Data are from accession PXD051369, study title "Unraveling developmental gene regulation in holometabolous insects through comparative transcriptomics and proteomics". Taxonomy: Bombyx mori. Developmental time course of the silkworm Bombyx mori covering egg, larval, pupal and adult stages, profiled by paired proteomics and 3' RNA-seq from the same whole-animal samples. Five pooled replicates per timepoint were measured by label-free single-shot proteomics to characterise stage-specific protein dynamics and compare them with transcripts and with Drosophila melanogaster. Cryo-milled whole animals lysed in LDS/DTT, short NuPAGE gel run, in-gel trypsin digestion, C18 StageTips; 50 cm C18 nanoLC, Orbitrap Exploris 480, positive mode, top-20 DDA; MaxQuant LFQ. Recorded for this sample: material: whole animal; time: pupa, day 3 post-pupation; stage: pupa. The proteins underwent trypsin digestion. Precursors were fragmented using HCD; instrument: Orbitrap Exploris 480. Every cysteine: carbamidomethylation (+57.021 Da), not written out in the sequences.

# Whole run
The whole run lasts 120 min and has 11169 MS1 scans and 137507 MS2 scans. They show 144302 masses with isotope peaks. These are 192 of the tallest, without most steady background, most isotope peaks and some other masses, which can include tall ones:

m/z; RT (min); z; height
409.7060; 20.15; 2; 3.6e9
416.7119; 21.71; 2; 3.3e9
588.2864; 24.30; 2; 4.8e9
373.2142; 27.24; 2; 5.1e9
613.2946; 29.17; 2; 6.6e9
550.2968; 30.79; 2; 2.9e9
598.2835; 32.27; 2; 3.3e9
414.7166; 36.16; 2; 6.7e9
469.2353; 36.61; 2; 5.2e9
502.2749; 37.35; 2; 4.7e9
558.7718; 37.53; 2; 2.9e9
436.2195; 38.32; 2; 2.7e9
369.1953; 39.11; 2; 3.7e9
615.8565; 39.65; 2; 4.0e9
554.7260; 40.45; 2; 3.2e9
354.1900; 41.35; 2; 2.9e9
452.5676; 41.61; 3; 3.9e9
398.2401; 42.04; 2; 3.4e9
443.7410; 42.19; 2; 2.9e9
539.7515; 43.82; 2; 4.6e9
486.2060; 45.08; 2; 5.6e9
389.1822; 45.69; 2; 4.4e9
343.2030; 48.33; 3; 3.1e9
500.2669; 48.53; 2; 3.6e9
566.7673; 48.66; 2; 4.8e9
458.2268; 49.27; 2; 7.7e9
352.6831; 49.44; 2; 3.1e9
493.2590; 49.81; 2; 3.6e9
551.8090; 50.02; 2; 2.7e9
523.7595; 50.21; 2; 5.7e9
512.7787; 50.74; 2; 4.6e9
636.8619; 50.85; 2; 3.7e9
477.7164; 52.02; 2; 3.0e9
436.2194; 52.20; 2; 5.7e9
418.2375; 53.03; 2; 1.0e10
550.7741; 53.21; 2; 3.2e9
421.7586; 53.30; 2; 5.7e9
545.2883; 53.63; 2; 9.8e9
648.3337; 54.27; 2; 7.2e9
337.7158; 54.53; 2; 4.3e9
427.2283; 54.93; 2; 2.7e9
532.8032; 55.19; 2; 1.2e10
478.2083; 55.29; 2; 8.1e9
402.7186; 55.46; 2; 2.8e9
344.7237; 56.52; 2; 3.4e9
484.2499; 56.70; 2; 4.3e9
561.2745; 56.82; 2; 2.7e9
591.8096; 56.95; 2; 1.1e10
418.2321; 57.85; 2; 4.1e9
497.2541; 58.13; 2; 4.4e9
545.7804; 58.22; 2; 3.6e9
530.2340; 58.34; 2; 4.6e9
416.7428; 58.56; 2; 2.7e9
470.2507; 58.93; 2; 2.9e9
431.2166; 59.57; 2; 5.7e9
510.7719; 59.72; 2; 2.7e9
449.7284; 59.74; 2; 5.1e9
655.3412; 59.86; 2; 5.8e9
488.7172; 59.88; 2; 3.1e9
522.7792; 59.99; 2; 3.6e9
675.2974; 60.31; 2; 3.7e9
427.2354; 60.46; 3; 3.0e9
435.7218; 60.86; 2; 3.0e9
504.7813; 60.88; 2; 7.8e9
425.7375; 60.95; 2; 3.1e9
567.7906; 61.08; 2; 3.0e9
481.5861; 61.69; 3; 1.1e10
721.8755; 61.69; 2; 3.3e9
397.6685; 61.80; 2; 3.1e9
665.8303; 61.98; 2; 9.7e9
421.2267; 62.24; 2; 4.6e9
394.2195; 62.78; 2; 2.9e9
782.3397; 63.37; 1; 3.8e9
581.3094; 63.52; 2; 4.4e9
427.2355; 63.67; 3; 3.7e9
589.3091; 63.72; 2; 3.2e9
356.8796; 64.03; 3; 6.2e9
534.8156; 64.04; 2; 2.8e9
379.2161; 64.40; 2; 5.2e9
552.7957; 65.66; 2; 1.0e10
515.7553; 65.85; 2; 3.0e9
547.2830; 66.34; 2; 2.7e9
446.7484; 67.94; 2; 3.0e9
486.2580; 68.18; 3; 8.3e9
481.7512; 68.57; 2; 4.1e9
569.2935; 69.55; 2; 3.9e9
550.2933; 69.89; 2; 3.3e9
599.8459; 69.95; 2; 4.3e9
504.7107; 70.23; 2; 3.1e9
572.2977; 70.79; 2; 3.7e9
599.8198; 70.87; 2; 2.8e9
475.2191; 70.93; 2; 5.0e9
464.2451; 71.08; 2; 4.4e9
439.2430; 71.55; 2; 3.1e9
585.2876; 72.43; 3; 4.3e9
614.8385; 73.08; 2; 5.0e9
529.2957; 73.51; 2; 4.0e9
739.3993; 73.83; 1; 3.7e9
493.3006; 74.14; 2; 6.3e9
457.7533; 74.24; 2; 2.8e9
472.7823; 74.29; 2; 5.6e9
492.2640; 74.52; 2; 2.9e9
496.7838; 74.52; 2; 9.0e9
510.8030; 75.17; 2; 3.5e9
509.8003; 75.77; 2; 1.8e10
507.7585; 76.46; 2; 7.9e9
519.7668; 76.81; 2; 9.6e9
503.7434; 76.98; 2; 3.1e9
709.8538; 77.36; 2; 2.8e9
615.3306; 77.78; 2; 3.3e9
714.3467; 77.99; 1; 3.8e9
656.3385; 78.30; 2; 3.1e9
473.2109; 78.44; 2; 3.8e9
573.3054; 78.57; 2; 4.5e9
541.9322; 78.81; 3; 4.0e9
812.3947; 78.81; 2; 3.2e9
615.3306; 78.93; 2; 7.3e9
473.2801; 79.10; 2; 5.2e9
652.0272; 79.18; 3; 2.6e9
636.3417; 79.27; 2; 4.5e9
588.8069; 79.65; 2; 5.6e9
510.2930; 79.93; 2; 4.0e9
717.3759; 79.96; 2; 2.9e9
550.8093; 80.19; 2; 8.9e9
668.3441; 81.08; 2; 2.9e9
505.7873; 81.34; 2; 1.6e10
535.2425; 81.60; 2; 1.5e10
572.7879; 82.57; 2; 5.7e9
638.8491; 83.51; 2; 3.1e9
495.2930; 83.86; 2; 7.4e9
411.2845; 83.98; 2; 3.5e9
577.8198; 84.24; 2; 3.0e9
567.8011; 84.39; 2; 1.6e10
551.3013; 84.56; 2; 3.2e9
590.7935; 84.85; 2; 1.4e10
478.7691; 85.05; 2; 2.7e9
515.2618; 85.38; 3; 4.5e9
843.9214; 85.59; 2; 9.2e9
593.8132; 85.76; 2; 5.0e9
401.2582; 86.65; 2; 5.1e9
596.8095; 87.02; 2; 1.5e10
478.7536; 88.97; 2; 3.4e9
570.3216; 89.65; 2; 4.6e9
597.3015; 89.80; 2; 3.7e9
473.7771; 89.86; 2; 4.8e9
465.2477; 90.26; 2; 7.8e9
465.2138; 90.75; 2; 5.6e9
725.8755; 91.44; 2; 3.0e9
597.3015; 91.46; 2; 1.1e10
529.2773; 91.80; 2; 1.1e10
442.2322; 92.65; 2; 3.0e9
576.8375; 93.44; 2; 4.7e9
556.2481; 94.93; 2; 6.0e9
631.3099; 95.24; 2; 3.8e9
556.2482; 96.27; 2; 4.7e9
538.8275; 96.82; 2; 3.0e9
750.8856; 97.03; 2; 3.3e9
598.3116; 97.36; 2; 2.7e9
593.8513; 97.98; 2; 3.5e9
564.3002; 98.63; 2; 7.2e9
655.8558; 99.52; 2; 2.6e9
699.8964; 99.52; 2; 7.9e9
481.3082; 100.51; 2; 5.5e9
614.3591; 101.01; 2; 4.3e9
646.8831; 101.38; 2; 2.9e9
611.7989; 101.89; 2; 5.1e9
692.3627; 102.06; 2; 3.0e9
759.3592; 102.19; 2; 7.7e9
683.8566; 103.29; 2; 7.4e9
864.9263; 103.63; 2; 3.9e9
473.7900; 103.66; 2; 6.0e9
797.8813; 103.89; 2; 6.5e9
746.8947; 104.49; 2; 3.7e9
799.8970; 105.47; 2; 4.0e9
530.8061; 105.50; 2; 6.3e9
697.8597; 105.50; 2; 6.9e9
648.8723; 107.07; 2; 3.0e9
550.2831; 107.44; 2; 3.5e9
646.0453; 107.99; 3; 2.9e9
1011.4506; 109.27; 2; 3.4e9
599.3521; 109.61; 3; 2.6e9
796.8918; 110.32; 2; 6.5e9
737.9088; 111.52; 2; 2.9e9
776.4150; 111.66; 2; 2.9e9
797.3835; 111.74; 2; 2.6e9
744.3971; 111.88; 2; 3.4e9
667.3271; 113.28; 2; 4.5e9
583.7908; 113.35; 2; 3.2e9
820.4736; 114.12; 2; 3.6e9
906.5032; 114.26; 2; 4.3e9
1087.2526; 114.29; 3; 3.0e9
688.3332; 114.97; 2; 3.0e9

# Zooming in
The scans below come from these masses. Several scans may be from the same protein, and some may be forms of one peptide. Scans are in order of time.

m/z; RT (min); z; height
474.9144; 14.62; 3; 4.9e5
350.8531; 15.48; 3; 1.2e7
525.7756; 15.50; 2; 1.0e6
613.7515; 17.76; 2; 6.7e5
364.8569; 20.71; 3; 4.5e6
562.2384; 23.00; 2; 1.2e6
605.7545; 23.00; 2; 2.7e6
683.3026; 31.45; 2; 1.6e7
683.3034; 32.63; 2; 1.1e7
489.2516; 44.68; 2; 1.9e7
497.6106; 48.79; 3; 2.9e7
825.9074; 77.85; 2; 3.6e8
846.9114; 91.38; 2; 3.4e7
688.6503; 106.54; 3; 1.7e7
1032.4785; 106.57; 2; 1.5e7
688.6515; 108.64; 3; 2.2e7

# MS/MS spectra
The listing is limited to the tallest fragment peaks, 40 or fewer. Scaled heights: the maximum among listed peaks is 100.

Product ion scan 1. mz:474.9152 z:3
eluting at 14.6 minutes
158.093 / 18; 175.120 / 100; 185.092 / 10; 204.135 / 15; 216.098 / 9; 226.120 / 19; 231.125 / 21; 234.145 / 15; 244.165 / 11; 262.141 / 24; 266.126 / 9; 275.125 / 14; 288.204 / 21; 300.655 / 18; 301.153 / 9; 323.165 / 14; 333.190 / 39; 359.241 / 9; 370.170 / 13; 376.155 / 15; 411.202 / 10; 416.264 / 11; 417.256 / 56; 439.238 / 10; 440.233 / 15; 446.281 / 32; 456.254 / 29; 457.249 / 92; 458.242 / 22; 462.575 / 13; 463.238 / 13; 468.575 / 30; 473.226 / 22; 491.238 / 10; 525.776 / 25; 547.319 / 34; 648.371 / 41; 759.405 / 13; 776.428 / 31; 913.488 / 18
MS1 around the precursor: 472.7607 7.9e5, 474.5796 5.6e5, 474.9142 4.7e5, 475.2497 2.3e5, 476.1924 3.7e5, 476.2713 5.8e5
Peak labels:
175.120 y_1
333.190 y_3
446.281 y_4
547.319 y_5
648.371 y_6
776.428 y_7
913.488 y_8
457.249 y_8^2
525.776 y_9^2
158.093 y_1-17
759.405 y_7-17
491.238 b_4-18
216.098 a_2
468.575 precursor-18^3
266.126 int. HQ
275.125 int. HH
Candidate peptides:
* ENKHHQTTLGTR isolated at M+1 - 99%
Protein: Bifunctional purine biosynthesis protein ATIC (A0A8R2HNV9)

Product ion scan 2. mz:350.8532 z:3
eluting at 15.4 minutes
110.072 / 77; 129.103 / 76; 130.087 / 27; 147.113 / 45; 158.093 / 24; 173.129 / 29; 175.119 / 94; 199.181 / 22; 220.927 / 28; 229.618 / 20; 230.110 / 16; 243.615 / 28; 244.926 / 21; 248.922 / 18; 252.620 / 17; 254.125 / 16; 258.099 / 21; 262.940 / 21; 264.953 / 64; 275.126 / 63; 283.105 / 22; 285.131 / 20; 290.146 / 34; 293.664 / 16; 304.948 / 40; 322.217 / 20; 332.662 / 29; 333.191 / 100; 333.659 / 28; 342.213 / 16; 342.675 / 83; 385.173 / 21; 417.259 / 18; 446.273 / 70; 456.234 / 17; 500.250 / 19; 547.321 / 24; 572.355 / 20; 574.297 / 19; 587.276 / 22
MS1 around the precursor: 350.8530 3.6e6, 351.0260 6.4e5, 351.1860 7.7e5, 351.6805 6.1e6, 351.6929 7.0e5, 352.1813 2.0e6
Peak labels:
175.119 y_1
333.191 y_3
446.273 y_4
547.321 y_5
275.126 b_2
252.620 b_4^2
158.093 y_1-17
385.173 b_3-18
243.615 b_4-18^2
587.276 b_5-18
110.072 imm. H
Candidate peptides:
* HHQTTLGTR - 99%
Protein: Bifunctional purine biosynthesis protein ATIC (A0A8R2HNV9)

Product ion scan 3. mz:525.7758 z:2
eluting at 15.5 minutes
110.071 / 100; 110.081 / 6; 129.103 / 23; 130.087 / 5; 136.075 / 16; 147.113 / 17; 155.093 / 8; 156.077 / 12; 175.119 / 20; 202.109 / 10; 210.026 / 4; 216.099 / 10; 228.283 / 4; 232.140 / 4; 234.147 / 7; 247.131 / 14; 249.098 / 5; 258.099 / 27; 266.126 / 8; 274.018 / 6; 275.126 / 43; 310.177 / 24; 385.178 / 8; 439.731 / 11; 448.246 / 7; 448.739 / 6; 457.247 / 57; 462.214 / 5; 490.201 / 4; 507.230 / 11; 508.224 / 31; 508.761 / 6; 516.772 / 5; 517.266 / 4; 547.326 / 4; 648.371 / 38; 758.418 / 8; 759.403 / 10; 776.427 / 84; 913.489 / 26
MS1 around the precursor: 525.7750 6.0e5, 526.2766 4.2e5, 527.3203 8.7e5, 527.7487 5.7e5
Same neutral mass as scan 2, in a different charge state and at about the same time. The peaks in common include scan 2's b_2, y_1 and y_5.
Peak labels:
175.119 y_1
547.326 y_5
648.371 y_6
776.427 y_7
913.489 y_8
457.247 y_8^2
275.126 b_2
758.418 y_7-18
759.403 y_7-17
448.246 y_8-18^2
448.739 y_8-17^2
385.178 b_3-18
247.131 a_2
516.772 precursor-18^2
517.266 precursor-17^2
266.126 int. HQ
110.071 imm. H
Candidate peptides:
* HHQTTLGTR - 99%
Protein: Bifunctional purine biosynthesis protein ATIC (A0A8R2HNV9)

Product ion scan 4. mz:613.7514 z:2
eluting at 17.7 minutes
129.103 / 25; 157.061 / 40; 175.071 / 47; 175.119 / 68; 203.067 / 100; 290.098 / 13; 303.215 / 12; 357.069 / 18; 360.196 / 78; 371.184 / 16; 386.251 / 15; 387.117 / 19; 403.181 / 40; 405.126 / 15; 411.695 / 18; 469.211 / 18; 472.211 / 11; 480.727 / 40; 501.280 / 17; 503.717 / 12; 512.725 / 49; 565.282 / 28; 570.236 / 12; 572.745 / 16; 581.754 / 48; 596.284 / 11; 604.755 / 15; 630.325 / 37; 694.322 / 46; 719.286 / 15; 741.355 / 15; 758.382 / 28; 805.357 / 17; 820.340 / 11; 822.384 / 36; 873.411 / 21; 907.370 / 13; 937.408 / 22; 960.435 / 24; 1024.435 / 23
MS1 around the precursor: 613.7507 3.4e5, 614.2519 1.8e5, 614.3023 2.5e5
Peak labels:
175.119 y_1
303.215 y_2
565.282 y_4
694.322 y_5
822.384 y_6
411.695 y_6^2
937.408 y_7
469.211 y_7^2
1024.435 y_8
512.725 y_8^2
570.236 y_9^2
203.067 b_2
290.098 b_3
405.126 b_4
386.251 y_3-64
501.280 y_4-64
630.325 y_5-64
758.382 y_6-64
805.357 y_6-17
403.181 y_6-17^2
873.411 y_7-64
960.435 y_8-64
480.727 y_8-64^2
503.717 y_8-18^2
387.117 b_4-18
175.071 a_2
581.754 precursor-64^2
604.755 precursor-18^2
Candidate peptides:
* SDSDQEDM(ox)KR - 99%
Protein: Bifunctional purine biosynthesis protein ATIC (A0A8R2HNV9)

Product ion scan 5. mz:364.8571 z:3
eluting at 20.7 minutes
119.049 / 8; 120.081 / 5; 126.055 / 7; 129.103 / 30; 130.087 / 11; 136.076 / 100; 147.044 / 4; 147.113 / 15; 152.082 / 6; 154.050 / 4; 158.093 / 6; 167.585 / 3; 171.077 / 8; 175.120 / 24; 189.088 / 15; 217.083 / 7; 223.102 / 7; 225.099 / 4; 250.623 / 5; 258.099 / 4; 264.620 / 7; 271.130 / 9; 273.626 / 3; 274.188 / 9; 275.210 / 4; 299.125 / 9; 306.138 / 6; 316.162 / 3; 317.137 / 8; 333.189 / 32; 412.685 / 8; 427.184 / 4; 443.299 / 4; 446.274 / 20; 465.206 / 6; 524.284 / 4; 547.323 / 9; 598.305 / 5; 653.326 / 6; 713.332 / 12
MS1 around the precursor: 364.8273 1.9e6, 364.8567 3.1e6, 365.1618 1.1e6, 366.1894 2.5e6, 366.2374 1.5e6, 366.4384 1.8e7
Against scan 2, the neutral mass is about 42.01 Da heavier. Recurring here: scan 2's y_1, y_3, y_4 and y_5. Moved by the same mass, divided by the ion's charge: that scan's b_2 to 317.137, b_4^2 to 273.626.
Peak labels:
175.120 y_1
333.189 y_3
446.274 y_4
547.323 y_5
317.137 b_2
223.102 b_3^2
273.626 b_4^2
158.093 y_1-17
316.162 y_3-17
299.125 b_2-18
427.184 b_3-18
264.620 b_4-18^2
152.082 a_1
Candidate peptides:
* (ac)-HHQTTLGTR - 85%
Protein: Bifunctional purine biosynthesis protein ATIC (A0A8R2HNV9)

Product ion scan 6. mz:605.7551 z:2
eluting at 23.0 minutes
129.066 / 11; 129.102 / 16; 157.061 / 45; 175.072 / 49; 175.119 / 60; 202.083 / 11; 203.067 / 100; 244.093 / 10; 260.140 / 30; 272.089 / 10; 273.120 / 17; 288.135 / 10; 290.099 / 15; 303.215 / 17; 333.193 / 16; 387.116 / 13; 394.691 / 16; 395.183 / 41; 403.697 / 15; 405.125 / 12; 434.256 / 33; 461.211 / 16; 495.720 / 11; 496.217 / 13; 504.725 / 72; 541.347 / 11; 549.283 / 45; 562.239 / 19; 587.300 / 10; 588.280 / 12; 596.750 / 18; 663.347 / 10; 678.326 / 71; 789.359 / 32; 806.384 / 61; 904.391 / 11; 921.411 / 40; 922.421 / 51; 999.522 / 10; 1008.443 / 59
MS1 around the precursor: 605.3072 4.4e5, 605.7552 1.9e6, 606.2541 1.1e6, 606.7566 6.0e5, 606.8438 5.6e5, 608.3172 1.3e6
Against scan 4, this peptide measures about 15.99 Da lighter. Recurring here: scan 4's b_2, b_3, b_4, y_1 and y_2. Moved by the same mass, divided by the ion's charge: scan 4's y_4 to 549.283, y_5 to 678.326, y_6 to 806.384, y_6^2 to 403.697, y_7 to 921.411.
Peak labels:
175.119 y_1
303.215 y_2
434.256 y_3
549.283 y_4
678.326 y_5
806.384 y_6
403.697 y_6^2
921.411 y_7
461.211 y_7^2
1008.443 y_8
504.725 y_8^2
562.239 y_9^2
203.067 b_2
290.099 b_3
405.125 b_4
789.359 y_6-17
394.691 y_6-18^2
395.183 y_6-17^2
904.391 y_7-17
495.720 y_8-18^2
496.217 y_8-17^2
272.089 b_3-18
387.116 b_4-18
175.072 a_2
596.750 precursor-18^2
244.093 int. DQ
Candidate peptides:
* SDSDQEDMKR - 99%
Protein: Bifunctional purine biosynthesis protein ATIC (A0A8R2HNV9)

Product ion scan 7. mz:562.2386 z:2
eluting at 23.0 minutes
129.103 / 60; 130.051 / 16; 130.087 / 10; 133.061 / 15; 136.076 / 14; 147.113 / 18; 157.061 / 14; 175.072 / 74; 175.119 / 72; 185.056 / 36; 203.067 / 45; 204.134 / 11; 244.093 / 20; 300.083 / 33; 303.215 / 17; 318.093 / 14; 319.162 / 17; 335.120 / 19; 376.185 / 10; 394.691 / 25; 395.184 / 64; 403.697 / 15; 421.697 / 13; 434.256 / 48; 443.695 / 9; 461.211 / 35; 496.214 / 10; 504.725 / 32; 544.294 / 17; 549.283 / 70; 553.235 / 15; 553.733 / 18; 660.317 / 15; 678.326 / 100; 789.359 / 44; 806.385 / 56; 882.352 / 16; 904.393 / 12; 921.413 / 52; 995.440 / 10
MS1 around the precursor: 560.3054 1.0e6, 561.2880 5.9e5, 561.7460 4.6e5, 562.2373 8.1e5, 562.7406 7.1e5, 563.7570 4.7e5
Against scan 6, this peptide measures about 87.03 Da lighter. The two peak together, so the shorter may have broken off the longer in the ion source. The peaks in common include that scan's y_3, y_4, y_5, y_6, y_6^2, y_7, y_7^2 and y_8^2. Shifted by that mass: scan 6's b_3 to 203.067 (b_2 here), b_4 to 318.093 (b_3 here).
Peak labels:
175.119 y_1
303.215 y_2
434.256 y_3
549.283 y_4
678.326 y_5
806.385 y_6
403.697 y_6^2
921.413 y_7
461.211 y_7^2
504.725 y_8^2
203.067 b_2
318.093 b_3
660.317 y_5-18
789.359 y_6-17
394.691 y_6-18^2
395.184 y_6-17^2
904.393 y_7-17
496.214 y_8-17^2
185.056 b_2-18
300.083 b_3-18
175.072 a_2
553.235 precursor-18^2
244.093 int. DQ
553.733 precursor-18^2+i
Candidate peptides:
* DSDQEDMKR - 99%
Protein: Bifunctional purine biosynthesis protein ATIC (A0A8R2HNV9)

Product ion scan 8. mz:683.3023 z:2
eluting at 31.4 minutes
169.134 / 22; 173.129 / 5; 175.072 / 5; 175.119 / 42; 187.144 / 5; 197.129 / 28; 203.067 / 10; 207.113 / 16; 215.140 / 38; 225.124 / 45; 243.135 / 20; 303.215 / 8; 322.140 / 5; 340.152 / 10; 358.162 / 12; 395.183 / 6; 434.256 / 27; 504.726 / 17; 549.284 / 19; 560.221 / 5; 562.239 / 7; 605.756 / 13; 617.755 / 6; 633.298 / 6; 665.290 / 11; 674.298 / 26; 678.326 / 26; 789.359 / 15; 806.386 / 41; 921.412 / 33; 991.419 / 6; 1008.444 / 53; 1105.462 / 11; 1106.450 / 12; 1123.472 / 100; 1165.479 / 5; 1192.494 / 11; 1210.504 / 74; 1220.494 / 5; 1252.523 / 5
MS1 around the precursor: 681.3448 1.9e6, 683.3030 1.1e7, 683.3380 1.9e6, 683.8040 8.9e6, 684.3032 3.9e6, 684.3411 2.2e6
Against scan 6, this peptide measures about 155.09 Da heavier. Shared peaks include scan 6's y_3, y_4, y_5, y_6, y_7, y_8, y_8^2 and y_9^2. Moved by the same mass: scan 6's b_2 to 358.162 (b_3 here), b_4 to 560.221 (b_5 here).
Peak labels:
175.119 y_1
303.215 y_2
434.256 y_3
549.284 y_4
678.326 y_5
806.386 y_6
921.412 y_7
1008.444 y_8
504.726 y_8^2
1123.472 y_9
562.239 y_9^2
1210.504 y_10
605.756 y_10^2
243.135 b_2
358.162 b_3
560.221 b_5
789.359 y_6-17
395.183 y_6-17^2
991.419 y_8-17
1105.462 y_9-18
1106.450 y_9-17
1192.494 y_10-18
225.124 b_2-18
340.152 b_3-18
215.140 a_2
674.298 precursor-18^2
175.072 int. SD-28
203.067 int. SD
Candidate peptides:
* (ac)-LSDSDQEDMKR - 80%
Protein: Bifunctional purine biosynthesis protein ATIC (A0A8R2HNV9), if the peptide is right

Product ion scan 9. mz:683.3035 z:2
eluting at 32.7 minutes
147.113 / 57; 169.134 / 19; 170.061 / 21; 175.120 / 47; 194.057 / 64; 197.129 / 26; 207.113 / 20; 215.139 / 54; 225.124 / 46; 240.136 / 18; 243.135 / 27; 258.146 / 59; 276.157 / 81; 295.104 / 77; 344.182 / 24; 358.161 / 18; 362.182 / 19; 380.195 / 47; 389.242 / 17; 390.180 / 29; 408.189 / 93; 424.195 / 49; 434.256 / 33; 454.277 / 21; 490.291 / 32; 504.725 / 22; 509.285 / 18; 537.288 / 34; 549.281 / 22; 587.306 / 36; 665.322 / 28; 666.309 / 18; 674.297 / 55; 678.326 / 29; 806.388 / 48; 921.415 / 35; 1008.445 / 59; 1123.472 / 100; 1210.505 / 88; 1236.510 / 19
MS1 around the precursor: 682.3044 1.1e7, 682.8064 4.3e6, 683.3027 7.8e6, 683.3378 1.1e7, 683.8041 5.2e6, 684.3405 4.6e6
Against scan 6, this peptide measures about 155.10 Da heavier. Shared peaks include scan 6's y_1, y_3, y_4, y_5, y_6, y_7, y_8 and y_8^2. Moved by the same mass: that scan's b_2 to 358.161 (b_3 here).
Peak labels:
175.120 y_1
434.256 y_3
549.281 y_4
678.326 y_5
806.388 y_6
921.415 y_7
1008.445 y_8
504.725 y_8^2
1123.472 y_9
1210.505 y_10
243.135 b_2
358.161 b_3
225.124 b_2-18
215.139 a_2
674.297 precursor-18^2
Candidate peptides:
* (ac)-LSDSDQEDMKR - 90%
Protein: Bifunctional purine biosynthesis protein ATIC (A0A8R2HNV9)

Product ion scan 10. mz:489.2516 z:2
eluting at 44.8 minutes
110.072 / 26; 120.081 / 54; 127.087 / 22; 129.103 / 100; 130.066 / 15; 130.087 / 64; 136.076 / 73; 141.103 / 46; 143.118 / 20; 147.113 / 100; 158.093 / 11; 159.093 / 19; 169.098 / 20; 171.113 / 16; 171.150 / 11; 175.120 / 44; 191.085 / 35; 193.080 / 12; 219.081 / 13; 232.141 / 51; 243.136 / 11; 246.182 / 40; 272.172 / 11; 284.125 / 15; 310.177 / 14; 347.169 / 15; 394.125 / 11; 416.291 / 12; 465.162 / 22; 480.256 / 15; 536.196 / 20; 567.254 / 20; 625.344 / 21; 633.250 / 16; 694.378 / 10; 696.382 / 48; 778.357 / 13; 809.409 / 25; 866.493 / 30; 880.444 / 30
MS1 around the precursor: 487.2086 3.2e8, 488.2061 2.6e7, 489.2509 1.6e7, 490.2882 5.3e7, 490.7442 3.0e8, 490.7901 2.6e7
Peak labels:
147.113 y_1
246.182 y_2
416.291 y_4
694.378 y_6
809.409 y_7
880.444 y_8
169.098 b_2
284.125 b_3
633.250 b_6
129.103 y_1-18
130.087 y_1-17
141.103 a_2
394.125 int. DYD
465.162 int. ADYD
136.076 imm. Y
Candidate peptides:
* PADYDAVVK - 99%
Protein: Bifunctional purine biosynthesis protein ATIC (A0A8R2HNV9)

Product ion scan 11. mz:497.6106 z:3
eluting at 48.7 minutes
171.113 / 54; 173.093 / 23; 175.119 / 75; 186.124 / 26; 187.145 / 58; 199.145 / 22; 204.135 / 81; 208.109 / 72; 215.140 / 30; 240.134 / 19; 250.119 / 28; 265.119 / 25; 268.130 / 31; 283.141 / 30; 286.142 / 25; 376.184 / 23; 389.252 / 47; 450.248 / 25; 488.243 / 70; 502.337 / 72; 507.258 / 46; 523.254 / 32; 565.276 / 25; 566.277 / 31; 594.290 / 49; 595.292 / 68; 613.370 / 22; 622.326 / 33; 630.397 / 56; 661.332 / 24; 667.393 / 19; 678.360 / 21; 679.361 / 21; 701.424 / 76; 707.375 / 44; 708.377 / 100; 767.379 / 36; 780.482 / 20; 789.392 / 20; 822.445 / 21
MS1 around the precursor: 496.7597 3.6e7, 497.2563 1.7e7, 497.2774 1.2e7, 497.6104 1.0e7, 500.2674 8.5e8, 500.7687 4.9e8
Peak labels:
175.119 y_1
389.252 y_3
502.337 y_4
630.397 y_5
507.258 b_4
661.332 b_6
789.392 b_7
186.124 y_3-18^2
613.370 y_5-17
240.134 b_2-17
283.141 int. PGQ
Candidate peptides:
* KQYSPGQAQLTLR isolated at M+1 - 99%
Protein: Bifunctional purine biosynthesis protein ATIC (A0A8R2HNV9)

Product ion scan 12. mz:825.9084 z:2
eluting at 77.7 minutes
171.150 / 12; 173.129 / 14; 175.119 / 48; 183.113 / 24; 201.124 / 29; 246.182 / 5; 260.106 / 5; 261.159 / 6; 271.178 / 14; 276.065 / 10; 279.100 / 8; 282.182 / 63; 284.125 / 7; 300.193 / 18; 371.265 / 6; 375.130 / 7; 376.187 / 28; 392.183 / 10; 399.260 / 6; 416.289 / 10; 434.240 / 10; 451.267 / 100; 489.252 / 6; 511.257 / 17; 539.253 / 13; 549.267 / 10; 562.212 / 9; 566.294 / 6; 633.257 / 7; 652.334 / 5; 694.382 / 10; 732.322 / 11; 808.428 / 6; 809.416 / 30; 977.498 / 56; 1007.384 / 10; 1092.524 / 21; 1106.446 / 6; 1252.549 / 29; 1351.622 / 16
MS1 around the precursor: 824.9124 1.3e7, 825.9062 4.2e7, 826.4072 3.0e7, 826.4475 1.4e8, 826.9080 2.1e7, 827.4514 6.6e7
Relative to scan 10, the neutral mass is about 673.31 Da heavier. The peaks in common include scan 10's y_2, y_4 and y_6.
Peak labels:
246.182 y_2
416.289 y_4
694.382 y_6
977.498 y_9
489.252 y_9^2
1092.524 y_10
1252.549 y_11
1351.622 y_12
201.124 b_2
300.193 b_3
399.260 b_4
183.113 b_2-18
282.182 b_3-18
173.129 a_2
371.265 a_4
260.106 int. VC
276.065 int. CD
279.100 int. DY
284.125 int. DPA
562.212 int. PADYD
633.257 int. PADYDA
Candidate peptides:
* VTVVCDPADYDAVVK - 99%
Protein: Bifunctional purine biosynthesis protein ATIC (A0A8R2HNV9)

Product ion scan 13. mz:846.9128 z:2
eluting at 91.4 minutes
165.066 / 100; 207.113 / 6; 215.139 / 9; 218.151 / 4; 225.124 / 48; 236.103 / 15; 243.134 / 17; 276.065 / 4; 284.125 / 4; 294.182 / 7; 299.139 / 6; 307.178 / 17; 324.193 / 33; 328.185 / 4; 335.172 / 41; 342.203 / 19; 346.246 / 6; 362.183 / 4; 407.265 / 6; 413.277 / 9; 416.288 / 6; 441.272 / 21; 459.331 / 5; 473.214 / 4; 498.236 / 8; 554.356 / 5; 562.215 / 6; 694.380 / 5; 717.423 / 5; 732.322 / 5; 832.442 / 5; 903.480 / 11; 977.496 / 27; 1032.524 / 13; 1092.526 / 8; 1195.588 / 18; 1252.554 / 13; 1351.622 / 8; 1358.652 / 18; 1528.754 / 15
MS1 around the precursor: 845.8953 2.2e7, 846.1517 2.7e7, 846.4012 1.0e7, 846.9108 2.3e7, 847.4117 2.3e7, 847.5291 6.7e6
Relative to scan 12, the neutral mass is about 42.01 Da heavier. Recurring here: that scan's y_4, y_6, y_9, y_10, y_11 and y_12. Moved by the same mass: scan 12's b_2 to 243.134, b_3 to 342.203, b_4 to 441.272.
Peak labels:
416.288 y_4
694.380 y_6
977.496 y_9
1092.526 y_10
1252.554 y_11
1351.622 y_12
243.134 b_2
342.203 b_3
441.272 b_4
225.124 b_2-18
324.193 b_3-18
215.139 a_2
413.277 a_4
284.125 int. DPA
562.215 int. PADYD
Candidate peptides:
* (ac)-VTVVCDPADYDAVVK - 90%
Protein: Bifunctional purine biosynthesis protein ATIC (A0A8R2HNV9)

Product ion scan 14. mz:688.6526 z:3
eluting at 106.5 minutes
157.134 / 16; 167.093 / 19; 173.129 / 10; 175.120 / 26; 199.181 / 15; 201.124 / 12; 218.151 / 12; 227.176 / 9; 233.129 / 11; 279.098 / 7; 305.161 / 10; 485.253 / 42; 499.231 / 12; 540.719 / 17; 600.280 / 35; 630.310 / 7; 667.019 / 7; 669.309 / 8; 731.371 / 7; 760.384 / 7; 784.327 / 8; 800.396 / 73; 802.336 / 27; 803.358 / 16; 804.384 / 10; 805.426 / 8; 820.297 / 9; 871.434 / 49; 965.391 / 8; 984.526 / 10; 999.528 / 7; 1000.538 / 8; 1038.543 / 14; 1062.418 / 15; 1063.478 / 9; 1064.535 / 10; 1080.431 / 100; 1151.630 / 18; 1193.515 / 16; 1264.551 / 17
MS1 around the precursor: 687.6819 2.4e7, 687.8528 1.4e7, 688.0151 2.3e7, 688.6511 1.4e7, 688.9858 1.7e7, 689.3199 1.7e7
Peak labels:
175.120 y_1
485.253 y_3
800.396 y_6
871.434 y_7
984.526 y_8
499.231 b_4
600.280 b_5
802.336 b_7
1080.431 b_9
540.719 b_9^2
1193.515 b_10
1264.551 b_11
305.161 y_2-17
784.327 b_7-18
1062.418 b_9-18
233.129 a_2
173.129 int. IS-28
201.124 int. IS
279.098 int. DY
Candidate peptides:
* (ac)-AFTHTSDYDLAISDYFR - 75%
Protein: Bifunctional purine biosynthesis protein ATIC (A0A8R2HNV9), if the peptide is right

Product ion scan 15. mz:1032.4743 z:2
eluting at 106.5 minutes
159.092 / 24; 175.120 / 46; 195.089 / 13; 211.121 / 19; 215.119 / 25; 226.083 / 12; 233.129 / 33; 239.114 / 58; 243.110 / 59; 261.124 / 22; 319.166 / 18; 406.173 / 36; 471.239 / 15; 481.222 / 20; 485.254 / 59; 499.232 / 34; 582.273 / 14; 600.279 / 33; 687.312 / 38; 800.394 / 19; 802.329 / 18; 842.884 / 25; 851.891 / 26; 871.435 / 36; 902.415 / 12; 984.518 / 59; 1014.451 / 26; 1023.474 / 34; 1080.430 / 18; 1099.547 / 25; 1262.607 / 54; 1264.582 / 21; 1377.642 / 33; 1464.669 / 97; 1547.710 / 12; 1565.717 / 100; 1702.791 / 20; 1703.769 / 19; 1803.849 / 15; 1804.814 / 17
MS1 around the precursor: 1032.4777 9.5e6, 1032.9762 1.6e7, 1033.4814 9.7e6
Peak labels:
175.120 y_1
485.254 y_3
800.394 y_6
871.435 y_7
984.518 y_8
1099.547 y_9
1262.607 y_10
1565.717 y_13
1702.791 y_14
851.891 y_14^2
902.415 y_15^2
261.124 b_2
499.232 b_4
600.279 b_5
687.312 b_6
1080.430 b_9
1377.642 b_12
1464.669 b_13
1547.710 y_13-18
842.884 y_14-18^2
243.110 b_2-18
481.222 b_4-18
582.273 b_5-18
233.129 a_2
471.239 a_4
1023.474 precursor-18^2
211.121 int. TH-28
239.114 int. TH
Candidate peptides:
* (ac)-AFTHTSDYDLAISDYFR - 85%
Protein: Bifunctional purine biosynthesis protein ATIC (A0A8R2HNV9)

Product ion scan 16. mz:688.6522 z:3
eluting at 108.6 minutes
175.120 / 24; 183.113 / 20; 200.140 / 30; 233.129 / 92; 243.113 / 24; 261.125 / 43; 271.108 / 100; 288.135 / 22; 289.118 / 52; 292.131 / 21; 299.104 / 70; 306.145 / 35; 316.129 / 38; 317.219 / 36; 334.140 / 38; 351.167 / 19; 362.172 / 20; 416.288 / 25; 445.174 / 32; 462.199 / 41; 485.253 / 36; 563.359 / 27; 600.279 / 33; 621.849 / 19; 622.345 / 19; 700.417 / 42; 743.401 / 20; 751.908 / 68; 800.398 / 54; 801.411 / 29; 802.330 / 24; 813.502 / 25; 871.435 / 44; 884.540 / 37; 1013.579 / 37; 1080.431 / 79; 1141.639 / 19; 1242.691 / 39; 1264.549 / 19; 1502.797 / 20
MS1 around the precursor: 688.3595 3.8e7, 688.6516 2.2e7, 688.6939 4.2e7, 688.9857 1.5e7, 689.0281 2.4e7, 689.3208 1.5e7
Same neutral mass as scan 15, at another charge, but 2 min later. Recurring here: that scan's b_2, b_5, b_9, y_1, y_3, y_6 and y_7.
Peak labels:
175.120 y_1
485.253 y_3
800.398 y_6
871.435 y_7
261.125 b_2
362.172 b_3
600.279 b_5
1080.431 b_9
1264.549 b_11
292.131 y_4-17^2
243.113 b_2-18
233.129 a_2
Candidate peptides:
* (ac)-AFTHTSDYDLAISDYFR - 80%
Protein: Bifunctional purine biosynthesis protein ATIC (A0A8R2HNV9), if the peptide is right

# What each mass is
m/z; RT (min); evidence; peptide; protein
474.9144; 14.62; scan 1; ENKHHQTTLGTR isolated at M+1; Bifunctional purine biosynthesis protein ATIC (A0A8R2HNV9)
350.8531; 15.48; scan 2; HHQTTLGTR; Bifunctional purine biosynthesis protein ATIC (A0A8R2HNV9)
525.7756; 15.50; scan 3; HHQTTLGTR; Bifunctional purine biosynthesis protein ATIC (A0A8R2HNV9)
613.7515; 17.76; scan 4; SDSDQEDM(ox)KR; Bifunctional purine biosynthesis protein ATIC (A0A8R2HNV9)
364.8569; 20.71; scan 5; (ac)-HHQTTLGTR; Bifunctional purine biosynthesis protein ATIC (A0A8R2HNV9)
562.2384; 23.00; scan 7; DSDQEDMKR; Bifunctional purine biosynthesis protein ATIC (A0A8R2HNV9)
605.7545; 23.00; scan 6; SDSDQEDMKR; Bifunctional purine biosynthesis protein ATIC (A0A8R2HNV9)
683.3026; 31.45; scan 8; (ac)-LSDSDQEDMKR (uncertain); Bifunctional purine biosynthesis protein ATIC (A0A8R2HNV9), if the peptide is right
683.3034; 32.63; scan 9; (ac)-LSDSDQEDMKR; Bifunctional purine biosynthesis protein ATIC (A0A8R2HNV9)
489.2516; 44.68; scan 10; PADYDAVVK; Bifunctional purine biosynthesis protein ATIC (A0A8R2HNV9)
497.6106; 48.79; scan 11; KQYSPGQAQLTLR isolated at M+1; Bifunctional purine biosynthesis protein ATIC (A0A8R2HNV9)
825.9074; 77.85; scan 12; VTVVCDPADYDAVVK; Bifunctional purine biosynthesis protein ATIC (A0A8R2HNV9)
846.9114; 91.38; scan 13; (ac)-VTVVCDPADYDAVVK; Bifunctional purine biosynthesis protein ATIC (A0A8R2HNV9)
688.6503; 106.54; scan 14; (ac)-AFTHTSDYDLAISDYFR (uncertain); Bifunctional purine biosynthesis protein ATIC (A0A8R2HNV9), if the peptide is right
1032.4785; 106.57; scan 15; (ac)-AFTHTSDYDLAISDYFR; Bifunctional purine biosynthesis protein ATIC (A0A8R2HNV9)
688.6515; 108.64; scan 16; (ac)-AFTHTSDYDLAISDYFR (uncertain); Bifunctional purine biosynthesis protein ATIC (A0A8R2HNV9), if the peptide is right

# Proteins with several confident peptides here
- Scans 1, 2, 3, 4, 5, 6, 7, 9, 10, 11, 12, 13 and 15: 9 peptides of Bifunctional purine biosynthesis protein ATIC (A0A8R2HNV9). These scans cover residues 81-91, 143-157, 161-172 and 179-208 of its 591 residues. Scans 8, 14 and 16 may belong here too.